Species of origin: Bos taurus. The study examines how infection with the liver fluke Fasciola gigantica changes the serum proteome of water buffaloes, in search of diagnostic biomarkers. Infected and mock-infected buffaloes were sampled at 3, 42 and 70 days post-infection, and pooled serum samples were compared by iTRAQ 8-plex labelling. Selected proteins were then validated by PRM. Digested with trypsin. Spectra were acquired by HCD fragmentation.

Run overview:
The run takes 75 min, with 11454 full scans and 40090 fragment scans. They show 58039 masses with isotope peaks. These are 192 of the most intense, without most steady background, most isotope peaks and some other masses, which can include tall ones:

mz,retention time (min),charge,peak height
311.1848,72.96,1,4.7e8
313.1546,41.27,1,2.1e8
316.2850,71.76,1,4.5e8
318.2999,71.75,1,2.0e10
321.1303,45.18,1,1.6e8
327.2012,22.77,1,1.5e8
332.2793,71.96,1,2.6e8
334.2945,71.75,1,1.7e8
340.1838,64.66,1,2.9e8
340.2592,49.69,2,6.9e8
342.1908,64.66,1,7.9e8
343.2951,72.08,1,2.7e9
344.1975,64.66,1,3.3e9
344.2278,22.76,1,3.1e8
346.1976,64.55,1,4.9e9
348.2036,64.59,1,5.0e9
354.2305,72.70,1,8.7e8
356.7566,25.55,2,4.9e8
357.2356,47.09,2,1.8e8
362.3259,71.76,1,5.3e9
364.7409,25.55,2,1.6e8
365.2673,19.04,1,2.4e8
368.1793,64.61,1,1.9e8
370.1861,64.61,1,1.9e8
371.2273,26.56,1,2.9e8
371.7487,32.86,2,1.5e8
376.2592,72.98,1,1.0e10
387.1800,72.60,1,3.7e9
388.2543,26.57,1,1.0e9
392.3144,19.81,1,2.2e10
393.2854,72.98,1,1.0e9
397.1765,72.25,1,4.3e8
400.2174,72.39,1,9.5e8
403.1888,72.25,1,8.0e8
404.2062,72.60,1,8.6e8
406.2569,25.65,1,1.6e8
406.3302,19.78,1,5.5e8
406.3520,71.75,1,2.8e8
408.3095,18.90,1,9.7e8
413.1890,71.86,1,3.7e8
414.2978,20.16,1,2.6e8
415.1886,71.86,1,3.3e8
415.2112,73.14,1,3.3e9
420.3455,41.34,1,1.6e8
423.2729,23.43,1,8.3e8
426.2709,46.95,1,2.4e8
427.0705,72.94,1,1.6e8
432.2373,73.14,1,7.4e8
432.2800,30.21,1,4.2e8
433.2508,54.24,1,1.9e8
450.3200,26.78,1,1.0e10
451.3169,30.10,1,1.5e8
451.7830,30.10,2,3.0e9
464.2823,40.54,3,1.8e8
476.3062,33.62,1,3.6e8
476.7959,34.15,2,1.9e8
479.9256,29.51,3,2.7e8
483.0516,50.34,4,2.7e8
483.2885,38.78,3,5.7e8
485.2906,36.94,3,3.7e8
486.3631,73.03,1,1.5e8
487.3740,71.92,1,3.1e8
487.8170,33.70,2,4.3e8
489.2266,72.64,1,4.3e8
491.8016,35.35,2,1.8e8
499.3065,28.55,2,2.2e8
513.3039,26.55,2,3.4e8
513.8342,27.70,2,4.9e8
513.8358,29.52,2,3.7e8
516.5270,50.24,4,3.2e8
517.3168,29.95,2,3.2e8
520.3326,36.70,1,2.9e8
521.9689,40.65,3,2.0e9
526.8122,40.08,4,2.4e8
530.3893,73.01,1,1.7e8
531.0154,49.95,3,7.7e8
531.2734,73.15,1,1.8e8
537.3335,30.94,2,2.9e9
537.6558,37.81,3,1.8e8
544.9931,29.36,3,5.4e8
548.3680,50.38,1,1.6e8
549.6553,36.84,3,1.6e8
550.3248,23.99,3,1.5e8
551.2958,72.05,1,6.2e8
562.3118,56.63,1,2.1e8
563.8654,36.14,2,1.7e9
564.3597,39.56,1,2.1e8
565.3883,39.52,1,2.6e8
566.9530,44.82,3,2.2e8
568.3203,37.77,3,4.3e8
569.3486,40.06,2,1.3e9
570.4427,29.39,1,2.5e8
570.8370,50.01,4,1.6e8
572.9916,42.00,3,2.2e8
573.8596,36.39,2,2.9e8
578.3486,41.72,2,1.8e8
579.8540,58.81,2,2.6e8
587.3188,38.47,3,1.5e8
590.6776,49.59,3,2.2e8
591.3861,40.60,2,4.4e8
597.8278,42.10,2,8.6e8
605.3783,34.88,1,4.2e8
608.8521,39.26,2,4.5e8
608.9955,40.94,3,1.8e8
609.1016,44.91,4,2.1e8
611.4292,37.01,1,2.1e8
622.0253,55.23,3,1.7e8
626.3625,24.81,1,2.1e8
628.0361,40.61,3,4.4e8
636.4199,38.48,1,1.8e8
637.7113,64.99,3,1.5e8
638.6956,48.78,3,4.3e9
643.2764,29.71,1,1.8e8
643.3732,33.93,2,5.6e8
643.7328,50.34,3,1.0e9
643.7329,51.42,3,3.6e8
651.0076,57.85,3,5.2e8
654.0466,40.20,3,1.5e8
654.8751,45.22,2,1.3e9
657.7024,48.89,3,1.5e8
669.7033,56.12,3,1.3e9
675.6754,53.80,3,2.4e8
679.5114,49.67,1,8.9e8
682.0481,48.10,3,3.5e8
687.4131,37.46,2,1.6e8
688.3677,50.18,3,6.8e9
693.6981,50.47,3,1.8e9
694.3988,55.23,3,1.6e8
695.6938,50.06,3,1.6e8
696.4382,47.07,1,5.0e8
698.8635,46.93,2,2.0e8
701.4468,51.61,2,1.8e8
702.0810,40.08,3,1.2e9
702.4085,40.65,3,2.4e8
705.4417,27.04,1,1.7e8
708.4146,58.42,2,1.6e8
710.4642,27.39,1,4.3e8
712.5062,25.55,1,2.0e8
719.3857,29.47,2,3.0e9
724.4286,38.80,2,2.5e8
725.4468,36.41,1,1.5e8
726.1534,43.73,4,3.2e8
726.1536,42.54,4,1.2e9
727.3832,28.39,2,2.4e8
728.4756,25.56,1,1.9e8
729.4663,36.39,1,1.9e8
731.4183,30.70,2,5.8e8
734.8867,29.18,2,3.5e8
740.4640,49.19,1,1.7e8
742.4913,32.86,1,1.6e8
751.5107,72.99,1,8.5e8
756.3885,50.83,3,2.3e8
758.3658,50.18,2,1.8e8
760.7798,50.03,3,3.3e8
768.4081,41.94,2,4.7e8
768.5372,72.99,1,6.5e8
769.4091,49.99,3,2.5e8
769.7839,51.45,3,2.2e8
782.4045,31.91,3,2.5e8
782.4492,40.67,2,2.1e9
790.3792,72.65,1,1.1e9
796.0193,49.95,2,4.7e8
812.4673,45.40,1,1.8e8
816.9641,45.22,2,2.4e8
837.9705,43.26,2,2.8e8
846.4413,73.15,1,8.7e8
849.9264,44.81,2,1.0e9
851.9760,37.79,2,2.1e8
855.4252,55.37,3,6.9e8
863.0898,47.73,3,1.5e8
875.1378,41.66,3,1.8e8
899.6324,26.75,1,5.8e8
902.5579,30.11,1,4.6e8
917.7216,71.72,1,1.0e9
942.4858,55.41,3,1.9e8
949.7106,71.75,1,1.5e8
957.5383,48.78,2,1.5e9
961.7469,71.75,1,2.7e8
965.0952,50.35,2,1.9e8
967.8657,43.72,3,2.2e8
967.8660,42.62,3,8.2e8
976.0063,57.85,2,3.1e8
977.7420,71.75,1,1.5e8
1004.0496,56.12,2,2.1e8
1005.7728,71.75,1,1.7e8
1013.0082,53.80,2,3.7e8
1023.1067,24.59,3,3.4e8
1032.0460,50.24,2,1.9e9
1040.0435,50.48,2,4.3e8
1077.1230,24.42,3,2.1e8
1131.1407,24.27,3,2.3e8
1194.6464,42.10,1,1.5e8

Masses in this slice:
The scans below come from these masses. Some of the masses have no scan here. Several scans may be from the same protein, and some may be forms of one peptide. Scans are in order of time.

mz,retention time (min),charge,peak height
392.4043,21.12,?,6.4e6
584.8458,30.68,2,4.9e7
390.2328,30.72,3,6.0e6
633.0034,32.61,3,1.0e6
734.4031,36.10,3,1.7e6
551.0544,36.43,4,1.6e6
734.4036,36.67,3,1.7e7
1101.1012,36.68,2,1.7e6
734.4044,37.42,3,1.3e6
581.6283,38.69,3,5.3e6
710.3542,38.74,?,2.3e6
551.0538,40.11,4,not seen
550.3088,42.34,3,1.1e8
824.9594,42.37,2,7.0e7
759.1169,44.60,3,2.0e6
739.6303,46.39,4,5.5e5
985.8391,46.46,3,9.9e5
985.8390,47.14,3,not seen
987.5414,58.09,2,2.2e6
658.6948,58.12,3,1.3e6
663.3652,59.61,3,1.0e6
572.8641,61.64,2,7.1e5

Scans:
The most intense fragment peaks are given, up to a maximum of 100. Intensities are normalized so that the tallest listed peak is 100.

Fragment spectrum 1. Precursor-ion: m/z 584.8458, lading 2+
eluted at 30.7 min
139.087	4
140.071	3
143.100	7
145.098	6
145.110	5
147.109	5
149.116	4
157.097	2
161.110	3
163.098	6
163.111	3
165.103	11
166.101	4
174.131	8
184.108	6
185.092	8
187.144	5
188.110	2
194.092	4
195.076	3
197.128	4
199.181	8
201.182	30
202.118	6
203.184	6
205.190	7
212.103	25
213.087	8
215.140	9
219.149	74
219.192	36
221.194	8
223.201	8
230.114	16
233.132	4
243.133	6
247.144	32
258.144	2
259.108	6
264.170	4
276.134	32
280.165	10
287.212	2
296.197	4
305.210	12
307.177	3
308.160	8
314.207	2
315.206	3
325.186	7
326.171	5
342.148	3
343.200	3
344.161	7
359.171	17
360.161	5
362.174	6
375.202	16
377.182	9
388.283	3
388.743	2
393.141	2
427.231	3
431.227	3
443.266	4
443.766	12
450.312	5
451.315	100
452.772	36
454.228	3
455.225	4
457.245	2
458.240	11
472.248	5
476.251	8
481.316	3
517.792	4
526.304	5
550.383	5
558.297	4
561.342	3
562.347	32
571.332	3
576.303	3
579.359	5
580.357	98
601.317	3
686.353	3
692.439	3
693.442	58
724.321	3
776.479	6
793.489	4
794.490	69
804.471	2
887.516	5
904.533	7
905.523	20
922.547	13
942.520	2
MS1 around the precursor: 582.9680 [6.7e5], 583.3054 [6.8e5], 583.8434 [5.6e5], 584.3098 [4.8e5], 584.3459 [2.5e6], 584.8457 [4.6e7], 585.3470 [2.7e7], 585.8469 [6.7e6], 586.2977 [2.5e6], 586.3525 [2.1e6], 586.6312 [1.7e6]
Best match: VFQTLEK[iTRAQ8plex], probable
Protein: Complement C5 (C5, F1MY85, Bos taurus)
Assigned peaks: int TL-CO 187.14; int TL-H2O 197.13; int QT-CO 202.12; int QT-H2O 212.10; int TL 215.14; a2 219.15; int QT 230.11; int LE 243.13; b2 247.14; int FQ 276.13; whole tag 305.21; int FQT-H2O 359.17; b3 375.20; int FQT 377.18; y4-H2O^2 388.74; y1 451.32; y5-H2O^2 452.77; b4-H2O 458.24; b4 476.25; y6-H2O^2 526.30; y2-H2O 562.35; y2 580.36; y3 693.44; y4-H2O 776.48; y4 794.49; y5-H2O 904.53; y5-NH3 905.52; y5 922.55

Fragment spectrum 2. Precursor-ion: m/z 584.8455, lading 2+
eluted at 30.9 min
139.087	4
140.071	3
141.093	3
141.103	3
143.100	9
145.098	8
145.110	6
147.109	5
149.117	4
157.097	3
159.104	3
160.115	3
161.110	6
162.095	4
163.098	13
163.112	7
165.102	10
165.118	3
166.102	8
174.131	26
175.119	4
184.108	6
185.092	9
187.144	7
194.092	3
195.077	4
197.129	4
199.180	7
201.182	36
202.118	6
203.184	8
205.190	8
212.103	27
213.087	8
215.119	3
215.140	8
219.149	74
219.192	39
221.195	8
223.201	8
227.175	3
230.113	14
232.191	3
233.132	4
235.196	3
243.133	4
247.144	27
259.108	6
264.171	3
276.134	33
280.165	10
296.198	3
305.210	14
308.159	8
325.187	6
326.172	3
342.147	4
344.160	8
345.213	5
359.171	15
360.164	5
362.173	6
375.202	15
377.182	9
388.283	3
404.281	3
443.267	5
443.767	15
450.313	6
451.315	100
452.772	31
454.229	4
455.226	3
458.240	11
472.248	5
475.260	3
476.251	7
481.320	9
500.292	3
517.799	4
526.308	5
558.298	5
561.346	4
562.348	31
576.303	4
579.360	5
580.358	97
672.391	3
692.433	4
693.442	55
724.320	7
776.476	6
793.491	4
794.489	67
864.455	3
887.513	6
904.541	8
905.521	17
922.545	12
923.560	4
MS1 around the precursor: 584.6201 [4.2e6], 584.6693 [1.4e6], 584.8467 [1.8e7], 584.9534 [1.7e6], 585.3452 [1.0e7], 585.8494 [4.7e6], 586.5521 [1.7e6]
The same precursor as scan 1 and at about the same time. The peaks in common include that scan's b2, b3, b4, y1, y2, y3, y4 and y5.
Best match: VFQTLEK[iTRAQ8plex], probable
Protein: Complement C5 (C5, F1MY85, Bos taurus)
Assigned peaks: int TL-CO 187.14; int TL-H2O 197.13; int QT-CO 202.12; int QT-H2O 212.10; int TL 215.14; a2 219.15; int QT 230.11; int LE 243.13; b2 247.14; int FQ 276.13; whole tag 305.21; int FQT-H2O 359.17; b3 375.20; int FQT 377.18; y1 451.32; y5-H2O^2 452.77; b4-H2O 458.24; b4 476.25; y6-H2O^2 526.31; y2-H2O 562.35; y2 580.36; y3 693.44; y4-H2O 776.48; y4 794.49; y5-H2O 904.54; y5-NH3 905.52; y5 922.55

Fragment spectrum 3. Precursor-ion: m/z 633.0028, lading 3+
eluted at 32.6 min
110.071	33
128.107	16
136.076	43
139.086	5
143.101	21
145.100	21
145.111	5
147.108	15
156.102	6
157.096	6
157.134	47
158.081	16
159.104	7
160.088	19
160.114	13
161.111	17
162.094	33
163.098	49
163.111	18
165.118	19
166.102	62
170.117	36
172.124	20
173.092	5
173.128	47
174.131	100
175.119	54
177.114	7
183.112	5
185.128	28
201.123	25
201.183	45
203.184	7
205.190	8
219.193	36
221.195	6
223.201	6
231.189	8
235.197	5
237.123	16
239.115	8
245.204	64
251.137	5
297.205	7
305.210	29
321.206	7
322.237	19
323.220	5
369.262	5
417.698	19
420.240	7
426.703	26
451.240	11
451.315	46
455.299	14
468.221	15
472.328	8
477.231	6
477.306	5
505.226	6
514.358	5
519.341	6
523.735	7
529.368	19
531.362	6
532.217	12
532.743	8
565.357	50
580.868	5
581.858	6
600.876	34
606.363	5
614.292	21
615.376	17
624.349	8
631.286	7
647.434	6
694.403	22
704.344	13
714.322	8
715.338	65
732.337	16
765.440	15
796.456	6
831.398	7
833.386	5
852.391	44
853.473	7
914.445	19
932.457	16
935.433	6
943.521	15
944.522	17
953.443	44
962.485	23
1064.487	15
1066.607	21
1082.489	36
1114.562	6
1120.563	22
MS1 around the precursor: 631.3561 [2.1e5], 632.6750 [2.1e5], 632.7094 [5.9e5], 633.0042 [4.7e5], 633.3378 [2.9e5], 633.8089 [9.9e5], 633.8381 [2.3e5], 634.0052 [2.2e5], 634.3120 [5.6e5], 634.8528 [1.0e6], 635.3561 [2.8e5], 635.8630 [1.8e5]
Best match: VTYSSGHVTLSAENK[iTRAQ8plex], secure
Protein: Complement C5 (C5, F1MY85, Bos taurus)
Assigned peaks: imm H 110.07; imm Y 136.08; a2 173.13; b2-H2O 183.11; b2 201.12; whole tag 305.21; y1 451.32; y2 565.36; y3 694.40; b7-H2O 714.32; b14-NH3^2 715.34; b7 732.34; y4 765.44; b8 831.40; b9-H2O 914.45; b9 932.46; y7 1066.61; b11-H2O 1114.56

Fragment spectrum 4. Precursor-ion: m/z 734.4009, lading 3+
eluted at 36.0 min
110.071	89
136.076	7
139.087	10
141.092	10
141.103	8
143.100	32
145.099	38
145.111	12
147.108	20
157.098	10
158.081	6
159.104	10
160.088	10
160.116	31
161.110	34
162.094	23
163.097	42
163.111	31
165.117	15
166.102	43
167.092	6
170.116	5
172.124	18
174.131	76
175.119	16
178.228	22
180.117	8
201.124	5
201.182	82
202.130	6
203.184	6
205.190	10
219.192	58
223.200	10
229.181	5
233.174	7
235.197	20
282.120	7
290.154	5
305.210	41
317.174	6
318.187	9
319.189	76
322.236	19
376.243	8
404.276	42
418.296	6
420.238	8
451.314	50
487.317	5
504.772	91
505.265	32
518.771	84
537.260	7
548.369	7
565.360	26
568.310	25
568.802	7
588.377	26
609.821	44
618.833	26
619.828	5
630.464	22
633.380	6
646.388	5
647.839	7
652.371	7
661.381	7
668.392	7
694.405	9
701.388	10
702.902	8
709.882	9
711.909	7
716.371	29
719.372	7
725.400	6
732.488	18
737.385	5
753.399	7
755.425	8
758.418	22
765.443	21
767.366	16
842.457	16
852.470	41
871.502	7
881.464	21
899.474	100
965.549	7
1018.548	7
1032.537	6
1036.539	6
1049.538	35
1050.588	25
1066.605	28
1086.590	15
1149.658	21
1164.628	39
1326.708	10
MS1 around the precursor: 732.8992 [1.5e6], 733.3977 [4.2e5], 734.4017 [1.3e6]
Compared with scan 3, this peptide measures about 304.19 Da heavier. Shared peaks include that scan's y1, y2, y3, y4 and y7. Moved by the same mass: scan 3's b7 to 1036.54.
Best match: [iTRAQ8plex]-VTYSSGHVTLSAENK[iTRAQ8plex], secure
Protein: Complement C5 (C5, F1MY85, Bos taurus)
Assigned peaks: imm H 110.07; imm Y 136.08; int SGH 282.12; b1 404.28; y1 451.31; b2-H2O 487.32; b7^2 518.77; y2 565.36; b8^2 568.31; b9-H2O^2 609.82; b9^2 618.83; b3 668.39; y3 694.41; b11-H2O^2 709.88; b4 755.43; y12-H2O^2 758.42; y4 765.44; b5 842.46; y5 852.47; b6-H2O 881.46; b6 899.47; y6 965.55; b7 1036.54; y7 1066.61

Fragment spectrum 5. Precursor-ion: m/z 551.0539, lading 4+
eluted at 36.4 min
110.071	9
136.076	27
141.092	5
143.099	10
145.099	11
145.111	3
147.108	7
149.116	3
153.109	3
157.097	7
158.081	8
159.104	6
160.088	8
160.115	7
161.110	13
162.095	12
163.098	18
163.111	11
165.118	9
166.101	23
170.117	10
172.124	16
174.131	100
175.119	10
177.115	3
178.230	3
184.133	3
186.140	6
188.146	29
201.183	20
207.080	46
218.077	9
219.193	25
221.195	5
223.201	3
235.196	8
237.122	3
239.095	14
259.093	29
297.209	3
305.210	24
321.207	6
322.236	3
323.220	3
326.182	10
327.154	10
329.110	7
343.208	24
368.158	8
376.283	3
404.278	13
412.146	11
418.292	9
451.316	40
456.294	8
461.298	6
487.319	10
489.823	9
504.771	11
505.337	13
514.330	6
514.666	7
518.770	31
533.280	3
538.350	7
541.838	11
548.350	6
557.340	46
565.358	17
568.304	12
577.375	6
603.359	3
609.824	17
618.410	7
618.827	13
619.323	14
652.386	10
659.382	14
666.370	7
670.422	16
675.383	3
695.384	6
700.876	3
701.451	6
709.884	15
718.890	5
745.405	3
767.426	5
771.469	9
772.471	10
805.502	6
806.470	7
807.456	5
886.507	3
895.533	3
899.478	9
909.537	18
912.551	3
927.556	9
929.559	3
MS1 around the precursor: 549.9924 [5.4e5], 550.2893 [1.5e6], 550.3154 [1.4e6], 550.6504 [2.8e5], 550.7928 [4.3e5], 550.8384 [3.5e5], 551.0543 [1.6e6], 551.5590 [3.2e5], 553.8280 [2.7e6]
Same neutral mass as scan 4, in a different charge state and at about the same time. Shared peaks include that scan's b1, b6, b7^2, b8^2, b9^2, y1 and y2.
Best match: [iTRAQ8plex]-VTYSSGHVTLSAENK[iTRAQ8plex], secure
Protein: Complement C5 (C5, F1MY85, Bos taurus)
Assigned peaks: imm H 110.07; imm Y 136.08; whole tag 305.21; a1 376.28; b1 404.28; y1 451.32; b2-H2O 487.32; b2 505.34; b7^2 518.77; y2 565.36; b8^2 568.30; b9-H2O^2 609.82; b9^2 618.83; b10-H2O^2 666.37; b10^2 675.38; b11-H2O^2 709.88; b11^2 718.89; b12-H2O^2 745.41; b6 899.48

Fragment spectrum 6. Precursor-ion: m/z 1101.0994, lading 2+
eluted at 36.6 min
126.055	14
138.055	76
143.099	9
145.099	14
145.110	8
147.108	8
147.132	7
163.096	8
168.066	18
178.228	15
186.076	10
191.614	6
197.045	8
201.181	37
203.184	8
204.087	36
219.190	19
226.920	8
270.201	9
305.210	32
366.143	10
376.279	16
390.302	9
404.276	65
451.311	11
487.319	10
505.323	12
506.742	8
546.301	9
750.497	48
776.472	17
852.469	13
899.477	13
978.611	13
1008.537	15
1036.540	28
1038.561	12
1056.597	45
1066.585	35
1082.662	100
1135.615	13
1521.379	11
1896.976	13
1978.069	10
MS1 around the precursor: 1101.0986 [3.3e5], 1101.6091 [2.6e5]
Same neutral mass as scan 5, at another charge and at about the same time. Recurring here: that scan's b1, b6 and y1.
Best match: [iTRAQ8plex]-VTYSSGHVTLSAENK[iTRAQ8plex], secure
Protein: Complement C5 (C5, F1MY85, Bos taurus)
Assigned peaks: whole tag 305.21; a1 376.28; b1 404.28; y1 451.31; b2-H2O 487.32; b2 505.32; y5 852.47; b6 899.48; a7 1008.54; b7 1036.54; y7 1066.59; b8 1135.62

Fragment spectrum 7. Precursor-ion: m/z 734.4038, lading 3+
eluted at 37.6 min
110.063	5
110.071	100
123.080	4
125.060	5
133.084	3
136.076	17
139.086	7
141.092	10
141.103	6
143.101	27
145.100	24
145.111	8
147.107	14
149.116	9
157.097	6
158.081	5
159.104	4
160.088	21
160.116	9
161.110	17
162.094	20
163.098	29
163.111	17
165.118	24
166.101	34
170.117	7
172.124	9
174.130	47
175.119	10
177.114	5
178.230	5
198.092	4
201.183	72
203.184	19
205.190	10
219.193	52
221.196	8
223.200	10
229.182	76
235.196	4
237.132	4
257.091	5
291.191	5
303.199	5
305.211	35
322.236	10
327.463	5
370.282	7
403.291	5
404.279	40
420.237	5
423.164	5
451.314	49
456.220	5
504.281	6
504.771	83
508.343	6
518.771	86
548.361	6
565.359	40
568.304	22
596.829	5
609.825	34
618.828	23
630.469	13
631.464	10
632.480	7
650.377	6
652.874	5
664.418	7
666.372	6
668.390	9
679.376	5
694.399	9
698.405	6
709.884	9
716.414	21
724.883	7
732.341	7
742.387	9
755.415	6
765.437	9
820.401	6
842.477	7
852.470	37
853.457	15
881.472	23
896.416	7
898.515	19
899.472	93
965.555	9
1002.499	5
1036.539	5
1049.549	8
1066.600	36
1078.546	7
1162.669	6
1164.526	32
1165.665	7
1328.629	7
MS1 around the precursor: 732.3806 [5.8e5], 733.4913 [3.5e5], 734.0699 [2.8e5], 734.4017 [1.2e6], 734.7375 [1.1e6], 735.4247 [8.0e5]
Same neutral mass as scan 5, in a different charge state. Shared peaks include scan 5's b1, b6, b7^2, b8^2, b9^2, y1 and y2.
Best match: [iTRAQ8plex]-VTYSSGHVTLSAENK[iTRAQ8plex], secure
Protein: Complement C5 (C5, F1MY85, Bos taurus)
Assigned peaks: imm H 110.07; imm Y 136.08; whole tag 305.21; b1 404.28; y1 451.31; b7^2 518.77; y2 565.36; b8^2 568.30; b9-H2O^2 609.83; b9^2 618.83; b3-H2O 650.38; b10-H2O^2 666.37; b3 668.39; y3 694.40; b11-H2O^2 709.88; b4 755.42; y4 765.44; y5 852.47; b6-H2O 881.47; b6 899.47; y6 965.56; b7 1036.54; y7 1066.60; y8 1165.67

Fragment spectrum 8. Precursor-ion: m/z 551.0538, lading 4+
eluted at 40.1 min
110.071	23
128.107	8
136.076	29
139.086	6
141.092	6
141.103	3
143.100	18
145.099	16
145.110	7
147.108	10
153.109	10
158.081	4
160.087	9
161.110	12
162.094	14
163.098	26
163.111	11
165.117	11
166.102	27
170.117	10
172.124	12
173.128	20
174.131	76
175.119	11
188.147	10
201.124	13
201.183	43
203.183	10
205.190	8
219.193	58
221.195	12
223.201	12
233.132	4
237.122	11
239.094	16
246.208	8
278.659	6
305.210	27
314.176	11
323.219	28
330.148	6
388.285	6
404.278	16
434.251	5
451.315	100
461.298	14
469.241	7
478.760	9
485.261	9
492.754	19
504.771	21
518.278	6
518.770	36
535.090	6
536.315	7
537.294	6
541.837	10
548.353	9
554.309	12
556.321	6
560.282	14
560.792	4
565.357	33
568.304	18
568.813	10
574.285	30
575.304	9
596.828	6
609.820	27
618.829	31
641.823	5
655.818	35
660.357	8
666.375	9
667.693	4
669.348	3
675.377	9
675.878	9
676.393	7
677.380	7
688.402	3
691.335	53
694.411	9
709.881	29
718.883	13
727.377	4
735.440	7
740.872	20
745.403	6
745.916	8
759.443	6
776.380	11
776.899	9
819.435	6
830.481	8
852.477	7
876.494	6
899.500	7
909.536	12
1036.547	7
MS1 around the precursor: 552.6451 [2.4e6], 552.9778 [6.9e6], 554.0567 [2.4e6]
The same precursor as scan 5, but 4 min later. Recurring here: scan 5's b1, b7^2, b8^2, b9^2, b10^2, b11^2, y1 and y2.
Best match: [iTRAQ8plex]-VTYSSGHVTLSAENK[iTRAQ8plex], secure
Protein: Complement C5 (C5, F1MY85, Bos taurus)
Assigned peaks: imm H 110.07; imm Y 136.08; whole tag 305.21; b1 404.28; y1 451.32; b7^2 518.77; y2 565.36; b8^2 568.30; b9-H2O^2 609.82; b9^2 618.83; b10-H2O^2 666.38; b10^2 675.38; b10^2 13C 675.88; y3-H2O 676.39; y3-NH3 677.38; y3 694.41; b11-H2O^2 709.88; b11^2 718.88; b12-H2O^2 745.40; y5 852.48; b7 1036.55

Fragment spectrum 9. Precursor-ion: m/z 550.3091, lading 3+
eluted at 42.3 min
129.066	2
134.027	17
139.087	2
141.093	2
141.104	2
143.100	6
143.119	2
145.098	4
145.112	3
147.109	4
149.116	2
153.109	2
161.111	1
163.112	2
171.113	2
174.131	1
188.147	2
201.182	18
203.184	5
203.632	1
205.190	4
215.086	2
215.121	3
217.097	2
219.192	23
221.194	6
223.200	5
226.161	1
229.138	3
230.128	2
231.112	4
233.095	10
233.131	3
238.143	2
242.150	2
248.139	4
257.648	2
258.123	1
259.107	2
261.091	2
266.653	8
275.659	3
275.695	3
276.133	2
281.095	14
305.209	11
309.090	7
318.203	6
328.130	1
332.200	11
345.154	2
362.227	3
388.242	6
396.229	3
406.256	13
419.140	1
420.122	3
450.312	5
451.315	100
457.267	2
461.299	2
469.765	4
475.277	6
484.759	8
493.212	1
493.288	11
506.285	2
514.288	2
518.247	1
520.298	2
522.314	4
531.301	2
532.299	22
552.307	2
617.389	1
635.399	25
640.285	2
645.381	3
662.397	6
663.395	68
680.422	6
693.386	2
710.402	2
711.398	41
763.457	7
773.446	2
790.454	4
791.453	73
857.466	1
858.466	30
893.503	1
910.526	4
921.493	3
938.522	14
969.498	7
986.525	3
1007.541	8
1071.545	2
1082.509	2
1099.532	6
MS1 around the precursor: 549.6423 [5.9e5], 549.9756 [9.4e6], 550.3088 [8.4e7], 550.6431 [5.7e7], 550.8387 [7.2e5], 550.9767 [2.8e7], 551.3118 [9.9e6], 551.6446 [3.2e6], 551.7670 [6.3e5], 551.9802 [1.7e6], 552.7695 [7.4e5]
Best match: [+304.2054]-TSGIQFC[+58.0055]VK[+304.2054], probable
Protein: Complement C5 (C5, F1MY85, Bos taurus)
Assigned peaks: int GI 171.11; y1^2 226.16; int C[+58.0055]V-CO 233.10; int IQ 242.15; int QF-CO 248.14; int C[+58.0055]V 261.09; y2^2 275.70; int QF 276.13; int FC[+58.0055]-CO 281.10; whole tag 305.21; int FC[+58.0055] 309.09; b1 406.26; y1 451.32; b2-H2O 475.28; b2 493.29; a3 522.31; b3-H2O 532.30; a4 635.40; b4-H2O 645.38; b4 663.40; y3-H2O 693.39; y3 711.40; a5 763.46; b5-H2O 773.45; b5 791.45; y4 858.47; a6 910.53; b6-NH3 921.49; b6 938.52; y5-NH3 969.50; y5 986.53; a7 1071.55; b7-NH3 1082.51; b7 1099.53

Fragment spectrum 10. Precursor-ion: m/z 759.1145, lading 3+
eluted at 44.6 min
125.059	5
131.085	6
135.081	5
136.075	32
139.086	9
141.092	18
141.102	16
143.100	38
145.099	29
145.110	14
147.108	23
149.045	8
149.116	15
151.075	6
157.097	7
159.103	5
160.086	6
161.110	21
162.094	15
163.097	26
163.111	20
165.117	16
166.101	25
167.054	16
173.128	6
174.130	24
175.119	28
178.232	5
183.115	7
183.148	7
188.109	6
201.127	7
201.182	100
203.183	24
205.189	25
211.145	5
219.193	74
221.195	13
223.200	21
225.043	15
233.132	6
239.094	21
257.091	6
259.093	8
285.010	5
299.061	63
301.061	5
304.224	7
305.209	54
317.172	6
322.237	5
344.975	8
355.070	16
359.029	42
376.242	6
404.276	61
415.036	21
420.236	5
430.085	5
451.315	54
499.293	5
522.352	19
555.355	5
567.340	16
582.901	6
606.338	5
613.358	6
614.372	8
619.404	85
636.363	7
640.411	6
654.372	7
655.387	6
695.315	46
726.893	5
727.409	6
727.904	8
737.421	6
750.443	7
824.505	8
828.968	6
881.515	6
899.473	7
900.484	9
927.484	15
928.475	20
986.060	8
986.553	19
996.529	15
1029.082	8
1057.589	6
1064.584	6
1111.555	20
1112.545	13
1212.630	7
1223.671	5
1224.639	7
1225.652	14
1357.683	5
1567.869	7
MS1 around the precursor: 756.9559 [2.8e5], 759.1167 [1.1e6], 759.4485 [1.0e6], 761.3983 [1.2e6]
Best match: [iTRAQ8plex]-VYSLNDDLK[iTRAQ8plex]PAK[iTRAQ8plex], secure
Protein: Complement C5 (C5, F1MY85, Bos taurus)
Assigned peaks: imm Y 136.08; whole tag 305.21; b1 404.28; y1 451.32; y2 522.35; b2 567.34; y5^2 582.90; y3 619.40; b3-H2O 636.36; y6^2 640.41; b3 654.37; b9^2 828.97; b6 996.53; b7 1111.56; b8 1224.64

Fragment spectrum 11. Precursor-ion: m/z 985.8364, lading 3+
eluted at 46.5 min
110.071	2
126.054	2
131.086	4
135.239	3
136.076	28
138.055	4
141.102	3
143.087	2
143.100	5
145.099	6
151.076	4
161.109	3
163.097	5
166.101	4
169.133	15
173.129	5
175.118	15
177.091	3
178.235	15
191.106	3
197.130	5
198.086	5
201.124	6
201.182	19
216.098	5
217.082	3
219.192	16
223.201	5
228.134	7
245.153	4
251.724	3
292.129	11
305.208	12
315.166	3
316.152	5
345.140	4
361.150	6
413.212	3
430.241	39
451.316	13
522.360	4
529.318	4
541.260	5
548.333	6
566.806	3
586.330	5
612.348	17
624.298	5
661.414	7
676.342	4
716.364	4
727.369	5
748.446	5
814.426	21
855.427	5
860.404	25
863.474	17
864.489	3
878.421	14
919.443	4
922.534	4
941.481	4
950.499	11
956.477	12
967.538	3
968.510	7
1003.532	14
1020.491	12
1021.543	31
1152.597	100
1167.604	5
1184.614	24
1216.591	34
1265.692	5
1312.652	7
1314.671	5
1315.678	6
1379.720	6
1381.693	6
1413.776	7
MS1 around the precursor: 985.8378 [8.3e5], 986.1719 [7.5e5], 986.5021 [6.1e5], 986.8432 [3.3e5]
Best match: DK[iTRAQ8plex]LSDSAYQSINIPVTQDM[Oxidation]VPSAR, secure
Protein: Complement C5 (C5, F1MY85, Bos taurus)
Assigned peaks: imm Y 136.08; y1 175.12; int SIN 315.17; int TQD 345.14; y4-NH3 413.21; y4 430.24; y5 529.32; int PVTQD 541.26; b2 548.33; y6-CH4SO 612.35; b3 661.41; y6 676.34; y7-CH4SO 727.37; b4 748.45; y8-CH4SO 855.43; b5 863.47; y8 919.44; b6 950.50; y9-CH4SO 956.48; b15^2 968.51; b7-H2O 1003.53; y9 1020.49; b7 1021.54; y11-CH4SO 1152.60; b8-NH3 1167.60; b8 1184.61; y11 1216.59; b9 1312.65; y13-CH4SO 1379.72; b10-H2O 1381.69

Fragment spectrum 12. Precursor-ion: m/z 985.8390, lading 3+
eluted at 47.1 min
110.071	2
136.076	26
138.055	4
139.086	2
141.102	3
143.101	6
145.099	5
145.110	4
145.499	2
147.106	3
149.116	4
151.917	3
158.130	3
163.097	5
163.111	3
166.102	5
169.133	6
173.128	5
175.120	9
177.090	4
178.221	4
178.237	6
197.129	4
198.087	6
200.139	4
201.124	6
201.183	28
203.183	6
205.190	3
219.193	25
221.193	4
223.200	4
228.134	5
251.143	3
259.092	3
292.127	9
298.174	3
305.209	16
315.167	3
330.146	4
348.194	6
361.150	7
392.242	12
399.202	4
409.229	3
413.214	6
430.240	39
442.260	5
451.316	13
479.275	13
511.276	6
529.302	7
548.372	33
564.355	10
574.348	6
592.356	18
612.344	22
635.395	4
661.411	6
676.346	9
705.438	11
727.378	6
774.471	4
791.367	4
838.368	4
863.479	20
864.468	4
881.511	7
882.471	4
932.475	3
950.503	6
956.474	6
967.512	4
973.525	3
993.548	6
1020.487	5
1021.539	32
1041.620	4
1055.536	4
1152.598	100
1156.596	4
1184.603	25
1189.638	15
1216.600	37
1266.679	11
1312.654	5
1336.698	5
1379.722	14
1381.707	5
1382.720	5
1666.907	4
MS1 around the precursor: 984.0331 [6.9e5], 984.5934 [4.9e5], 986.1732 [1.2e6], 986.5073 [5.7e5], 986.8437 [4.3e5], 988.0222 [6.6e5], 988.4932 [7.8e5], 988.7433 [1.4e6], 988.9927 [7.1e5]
The same precursor as scan 11. The peaks in common include that scan's b7, b8, b9, y1, y4, y6, y9 and y11.
Best match: DK[iTRAQ8plex]LSDSAYQSINIPVTQDM[Oxidation]VPSAR, secure
Protein: Complement C5 (C5, F1MY85, Bos taurus)
Assigned peaks: imm Y 136.08; y1 175.12; int PVT 298.17; whole tag 305.21; int SIN 315.17; y4-NH3 413.21; y4 430.24; b7^2 511.28; y5 529.30; y6-CH4SO 612.34; b3 661.41; y6 676.35; y7 791.37; b5 863.48; b6 950.50; y9-CH4SO 956.47; a7 993.55; y9 1020.49; b7 1021.54; y11-CH4SO 1152.60; b8 1184.60; y11 1216.60; b9 1312.65; y13-CH4SO 1379.72; b10-H2O 1381.71; b10-H2O 13C 1382.72

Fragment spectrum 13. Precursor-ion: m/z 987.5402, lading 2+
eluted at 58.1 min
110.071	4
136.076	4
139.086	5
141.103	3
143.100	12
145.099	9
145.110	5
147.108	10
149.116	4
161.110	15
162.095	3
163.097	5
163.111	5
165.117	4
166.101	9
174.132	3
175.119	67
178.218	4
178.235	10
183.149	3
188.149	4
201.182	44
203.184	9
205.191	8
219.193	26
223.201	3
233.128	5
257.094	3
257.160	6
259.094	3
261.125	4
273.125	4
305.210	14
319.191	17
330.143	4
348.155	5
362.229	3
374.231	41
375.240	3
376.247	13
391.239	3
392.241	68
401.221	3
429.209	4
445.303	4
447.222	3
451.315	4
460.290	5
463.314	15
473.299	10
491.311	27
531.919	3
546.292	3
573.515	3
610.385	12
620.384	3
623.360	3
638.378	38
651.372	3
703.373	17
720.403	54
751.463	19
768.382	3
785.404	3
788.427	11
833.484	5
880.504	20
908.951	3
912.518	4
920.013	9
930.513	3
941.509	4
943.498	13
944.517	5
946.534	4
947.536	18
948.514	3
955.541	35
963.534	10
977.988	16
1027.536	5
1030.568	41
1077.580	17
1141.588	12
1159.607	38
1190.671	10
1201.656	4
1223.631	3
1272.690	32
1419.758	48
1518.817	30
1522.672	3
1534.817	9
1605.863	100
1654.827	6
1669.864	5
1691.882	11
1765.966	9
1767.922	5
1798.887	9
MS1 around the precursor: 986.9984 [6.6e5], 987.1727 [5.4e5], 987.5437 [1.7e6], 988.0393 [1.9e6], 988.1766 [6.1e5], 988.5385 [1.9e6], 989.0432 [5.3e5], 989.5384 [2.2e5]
Best match: [iTRAQ8plex]-SVFLEM[Oxidation]NIPYSVVR, probable
Protein: Complement C5 (C5, F1MY85, Bos taurus)
Assigned peaks: imm Y 136.08; y1 175.12; y2-NH3 257.16; whole tag 305.21; int PYS-H2O 330.14; int PYS 348.16; b1 392.24; int PYSV 447.22; y4 460.29; a2 463.31; b2-H2O 473.30; b2 491.31; int PYSVV 546.29; a3 610.39; y5 623.36; b3 638.38; y6-NH3 703.37; y6 720.40; b4 751.46; y7 833.48; b5 880.50; y8-NH3 930.51; y8 947.54; p-CH4SO^2 955.54; b6 1027.54; y9-CH4SO 1030.57; b7-CH4SO 1077.58; b7 1141.59; y10-CH4SO 1159.61; b8-CH4SO 1190.67; y10 1223.63; y11-CH4SO 1272.69; y12-CH4SO 1419.76

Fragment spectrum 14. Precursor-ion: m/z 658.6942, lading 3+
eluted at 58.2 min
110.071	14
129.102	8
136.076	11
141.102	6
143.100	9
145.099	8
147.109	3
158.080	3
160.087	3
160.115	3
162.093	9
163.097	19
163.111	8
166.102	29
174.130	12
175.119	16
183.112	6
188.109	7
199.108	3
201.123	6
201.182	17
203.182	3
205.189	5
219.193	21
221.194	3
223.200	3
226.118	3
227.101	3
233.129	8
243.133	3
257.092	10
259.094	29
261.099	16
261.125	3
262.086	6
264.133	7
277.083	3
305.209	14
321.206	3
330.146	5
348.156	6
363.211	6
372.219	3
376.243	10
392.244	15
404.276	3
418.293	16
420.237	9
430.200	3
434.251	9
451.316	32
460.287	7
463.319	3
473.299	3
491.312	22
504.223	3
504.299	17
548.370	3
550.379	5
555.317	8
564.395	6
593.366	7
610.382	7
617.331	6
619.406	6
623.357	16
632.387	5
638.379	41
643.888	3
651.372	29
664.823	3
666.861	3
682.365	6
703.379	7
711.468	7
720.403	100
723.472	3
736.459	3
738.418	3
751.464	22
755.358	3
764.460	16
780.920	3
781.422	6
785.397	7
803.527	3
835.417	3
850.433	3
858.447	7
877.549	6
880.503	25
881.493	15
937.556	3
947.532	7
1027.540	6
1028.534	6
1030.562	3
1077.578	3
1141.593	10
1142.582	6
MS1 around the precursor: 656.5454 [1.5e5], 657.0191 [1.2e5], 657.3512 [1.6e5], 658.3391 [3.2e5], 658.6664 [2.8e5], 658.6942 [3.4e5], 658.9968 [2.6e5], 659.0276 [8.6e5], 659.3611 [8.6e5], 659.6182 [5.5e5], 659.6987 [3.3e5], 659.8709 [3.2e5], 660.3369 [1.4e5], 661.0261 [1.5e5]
The same neutral mass as scan 13, in a different charge state and at about the same time. Shared peaks include that scan's b5, b6, b7, y1, y4, y5, y6 and y8.
Best match: [iTRAQ8plex]-SVFLEM[Oxidation]NIPYSVVR, secure
Protein: Complement C5 (C5, F1MY85, Bos taurus)
Assigned peaks: imm Y 136.08; y1 175.12; whole tag 305.21; int PYS-H2O 330.15; int PYS 348.16; b1 392.24; y4 460.29; a2 463.32; b2-H2O 473.30; b2 491.31; a3 610.38; y5 623.36; b3 638.38; y6-NH3 703.38; y6 720.40; a4 723.47; b4 751.46; b5 880.50; y8 947.53; b6 1027.54; b6 13C 1028.53; y9-CH4SO 1030.56; b7 1141.59

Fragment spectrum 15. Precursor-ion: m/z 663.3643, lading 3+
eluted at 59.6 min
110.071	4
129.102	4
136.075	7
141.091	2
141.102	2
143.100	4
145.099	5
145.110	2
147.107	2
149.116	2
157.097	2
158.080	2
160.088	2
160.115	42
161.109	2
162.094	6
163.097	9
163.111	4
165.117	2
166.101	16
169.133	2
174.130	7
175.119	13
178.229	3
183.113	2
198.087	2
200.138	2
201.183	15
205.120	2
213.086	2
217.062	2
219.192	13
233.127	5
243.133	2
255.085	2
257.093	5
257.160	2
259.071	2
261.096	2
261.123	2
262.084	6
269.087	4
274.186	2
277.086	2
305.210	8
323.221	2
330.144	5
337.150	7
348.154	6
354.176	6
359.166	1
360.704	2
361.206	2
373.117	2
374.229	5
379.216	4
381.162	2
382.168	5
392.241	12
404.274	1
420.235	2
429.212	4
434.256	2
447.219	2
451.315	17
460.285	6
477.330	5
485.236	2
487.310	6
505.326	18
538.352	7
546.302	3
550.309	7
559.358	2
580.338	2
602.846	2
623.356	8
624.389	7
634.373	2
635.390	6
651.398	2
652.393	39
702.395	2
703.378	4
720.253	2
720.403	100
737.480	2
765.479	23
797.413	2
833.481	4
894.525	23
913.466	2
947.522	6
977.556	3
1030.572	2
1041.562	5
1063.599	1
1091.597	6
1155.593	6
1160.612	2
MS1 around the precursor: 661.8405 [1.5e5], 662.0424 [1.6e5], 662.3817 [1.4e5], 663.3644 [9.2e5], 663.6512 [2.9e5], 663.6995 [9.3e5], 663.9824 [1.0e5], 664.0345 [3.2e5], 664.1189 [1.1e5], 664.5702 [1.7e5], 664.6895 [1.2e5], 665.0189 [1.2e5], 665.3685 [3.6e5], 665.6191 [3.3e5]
Best match: no confident match

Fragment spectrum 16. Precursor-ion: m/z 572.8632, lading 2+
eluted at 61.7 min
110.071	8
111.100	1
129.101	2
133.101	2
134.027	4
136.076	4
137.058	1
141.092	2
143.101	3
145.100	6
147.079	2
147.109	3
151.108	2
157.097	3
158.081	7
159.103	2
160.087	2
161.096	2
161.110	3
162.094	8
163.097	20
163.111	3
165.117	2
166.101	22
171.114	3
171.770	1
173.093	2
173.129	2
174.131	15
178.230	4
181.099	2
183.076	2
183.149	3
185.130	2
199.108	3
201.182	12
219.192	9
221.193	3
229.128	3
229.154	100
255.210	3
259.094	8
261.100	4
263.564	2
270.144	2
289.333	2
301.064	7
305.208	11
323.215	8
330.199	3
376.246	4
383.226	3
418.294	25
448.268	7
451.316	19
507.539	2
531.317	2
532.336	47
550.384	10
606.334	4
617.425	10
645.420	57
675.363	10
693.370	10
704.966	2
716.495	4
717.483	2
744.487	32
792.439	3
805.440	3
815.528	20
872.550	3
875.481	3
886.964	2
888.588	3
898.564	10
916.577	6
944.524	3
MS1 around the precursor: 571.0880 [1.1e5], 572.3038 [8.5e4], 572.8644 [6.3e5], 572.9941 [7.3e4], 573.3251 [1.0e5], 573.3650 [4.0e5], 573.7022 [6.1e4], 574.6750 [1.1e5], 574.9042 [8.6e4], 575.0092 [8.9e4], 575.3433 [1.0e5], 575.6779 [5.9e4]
Best match: [iTRAQ8plex]-LNLVATPL, secure
Protein: Complement C5 (C5, F1MY85, Bos taurus)
Assigned peaks: int VA 171.11; int TP 199.11; y2 229.15; int ATP 270.14; whole tag 305.21; y3 330.20; y4-H2O 383.23; b1 418.29; b2 532.34; a3 617.43; b3 645.42; a4 716.50; b4 744.49; b5 815.53; b6-H2O 898.56; b6 916.58

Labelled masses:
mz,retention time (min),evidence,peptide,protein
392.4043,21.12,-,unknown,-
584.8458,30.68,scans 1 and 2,VFQTLEK[iTRAQ8plex],Complement C5 (F1MY85)
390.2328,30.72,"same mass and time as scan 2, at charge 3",VFQTLEK[iTRAQ8plex],Complement C5 (F1MY85)
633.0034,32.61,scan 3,VTYSSGHVTLSAENK[iTRAQ8plex],Complement C5 (F1MY85)
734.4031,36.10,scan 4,[iTRAQ8plex]-VTYSSGHVTLSAENK[iTRAQ8plex],Complement C5 (F1MY85)
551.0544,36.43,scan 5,[iTRAQ8plex]-VTYSSGHVTLSAENK[iTRAQ8plex],Complement C5 (F1MY85)
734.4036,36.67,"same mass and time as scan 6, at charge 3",[iTRAQ8plex]-VTYSSGHVTLSAENK[iTRAQ8plex],Complement C5 (F1MY85)
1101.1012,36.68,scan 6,[iTRAQ8plex]-VTYSSGHVTLSAENK[iTRAQ8plex],Complement C5 (F1MY85)
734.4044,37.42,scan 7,[iTRAQ8plex]-VTYSSGHVTLSAENK[iTRAQ8plex],Complement C5 (F1MY85)
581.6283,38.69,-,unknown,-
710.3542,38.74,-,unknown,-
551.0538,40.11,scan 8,[iTRAQ8plex]-VTYSSGHVTLSAENK[iTRAQ8plex],Complement C5 (F1MY85)
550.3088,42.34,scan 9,[+304.2054]-TSGIQFC[+58.0055]VK[+304.2054],Complement C5 (F1MY85)
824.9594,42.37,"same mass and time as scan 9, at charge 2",[+304.2054]-TSGIQFC[+58.0055]VK[+304.2054],Complement C5 (F1MY85)
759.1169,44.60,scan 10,[iTRAQ8plex]-VYSLNDDLK[iTRAQ8plex]PAK[iTRAQ8plex],Complement C5 (F1MY85)
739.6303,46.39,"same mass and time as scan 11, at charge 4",DK[iTRAQ8plex]LSDSAYQSINIPVTQDM[Oxidation]VPSAR,Complement C5 (F1MY85)
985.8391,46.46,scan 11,DK[iTRAQ8plex]LSDSAYQSINIPVTQDM[Oxidation]VPSAR,Complement C5 (F1MY85)
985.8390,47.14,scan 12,DK[iTRAQ8plex]LSDSAYQSINIPVTQDM[Oxidation]VPSAR,Complement C5 (F1MY85)
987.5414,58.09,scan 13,[iTRAQ8plex]-SVFLEM[Oxidation]NIPYSVVR,Complement C5 (F1MY85)
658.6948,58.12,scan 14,[iTRAQ8plex]-SVFLEM[Oxidation]NIPYSVVR,Complement C5 (F1MY85)
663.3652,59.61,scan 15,unknown,-
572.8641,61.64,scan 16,[iTRAQ8plex]-LNLVATPL,Complement C5 (F1MY85)

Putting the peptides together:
- Scans 1, 2, 3, 4, 5, 6, 7, 8, 9, 10, 11, 12, 13, 14 and 16: 7 peptides of Complement C5 (C5, F1MY85, Bos taurus). These scans cover residues 64-78, 145-156, 354-361, 516-539, 623-629, 822-835 and 850-858 of its 1677 residues.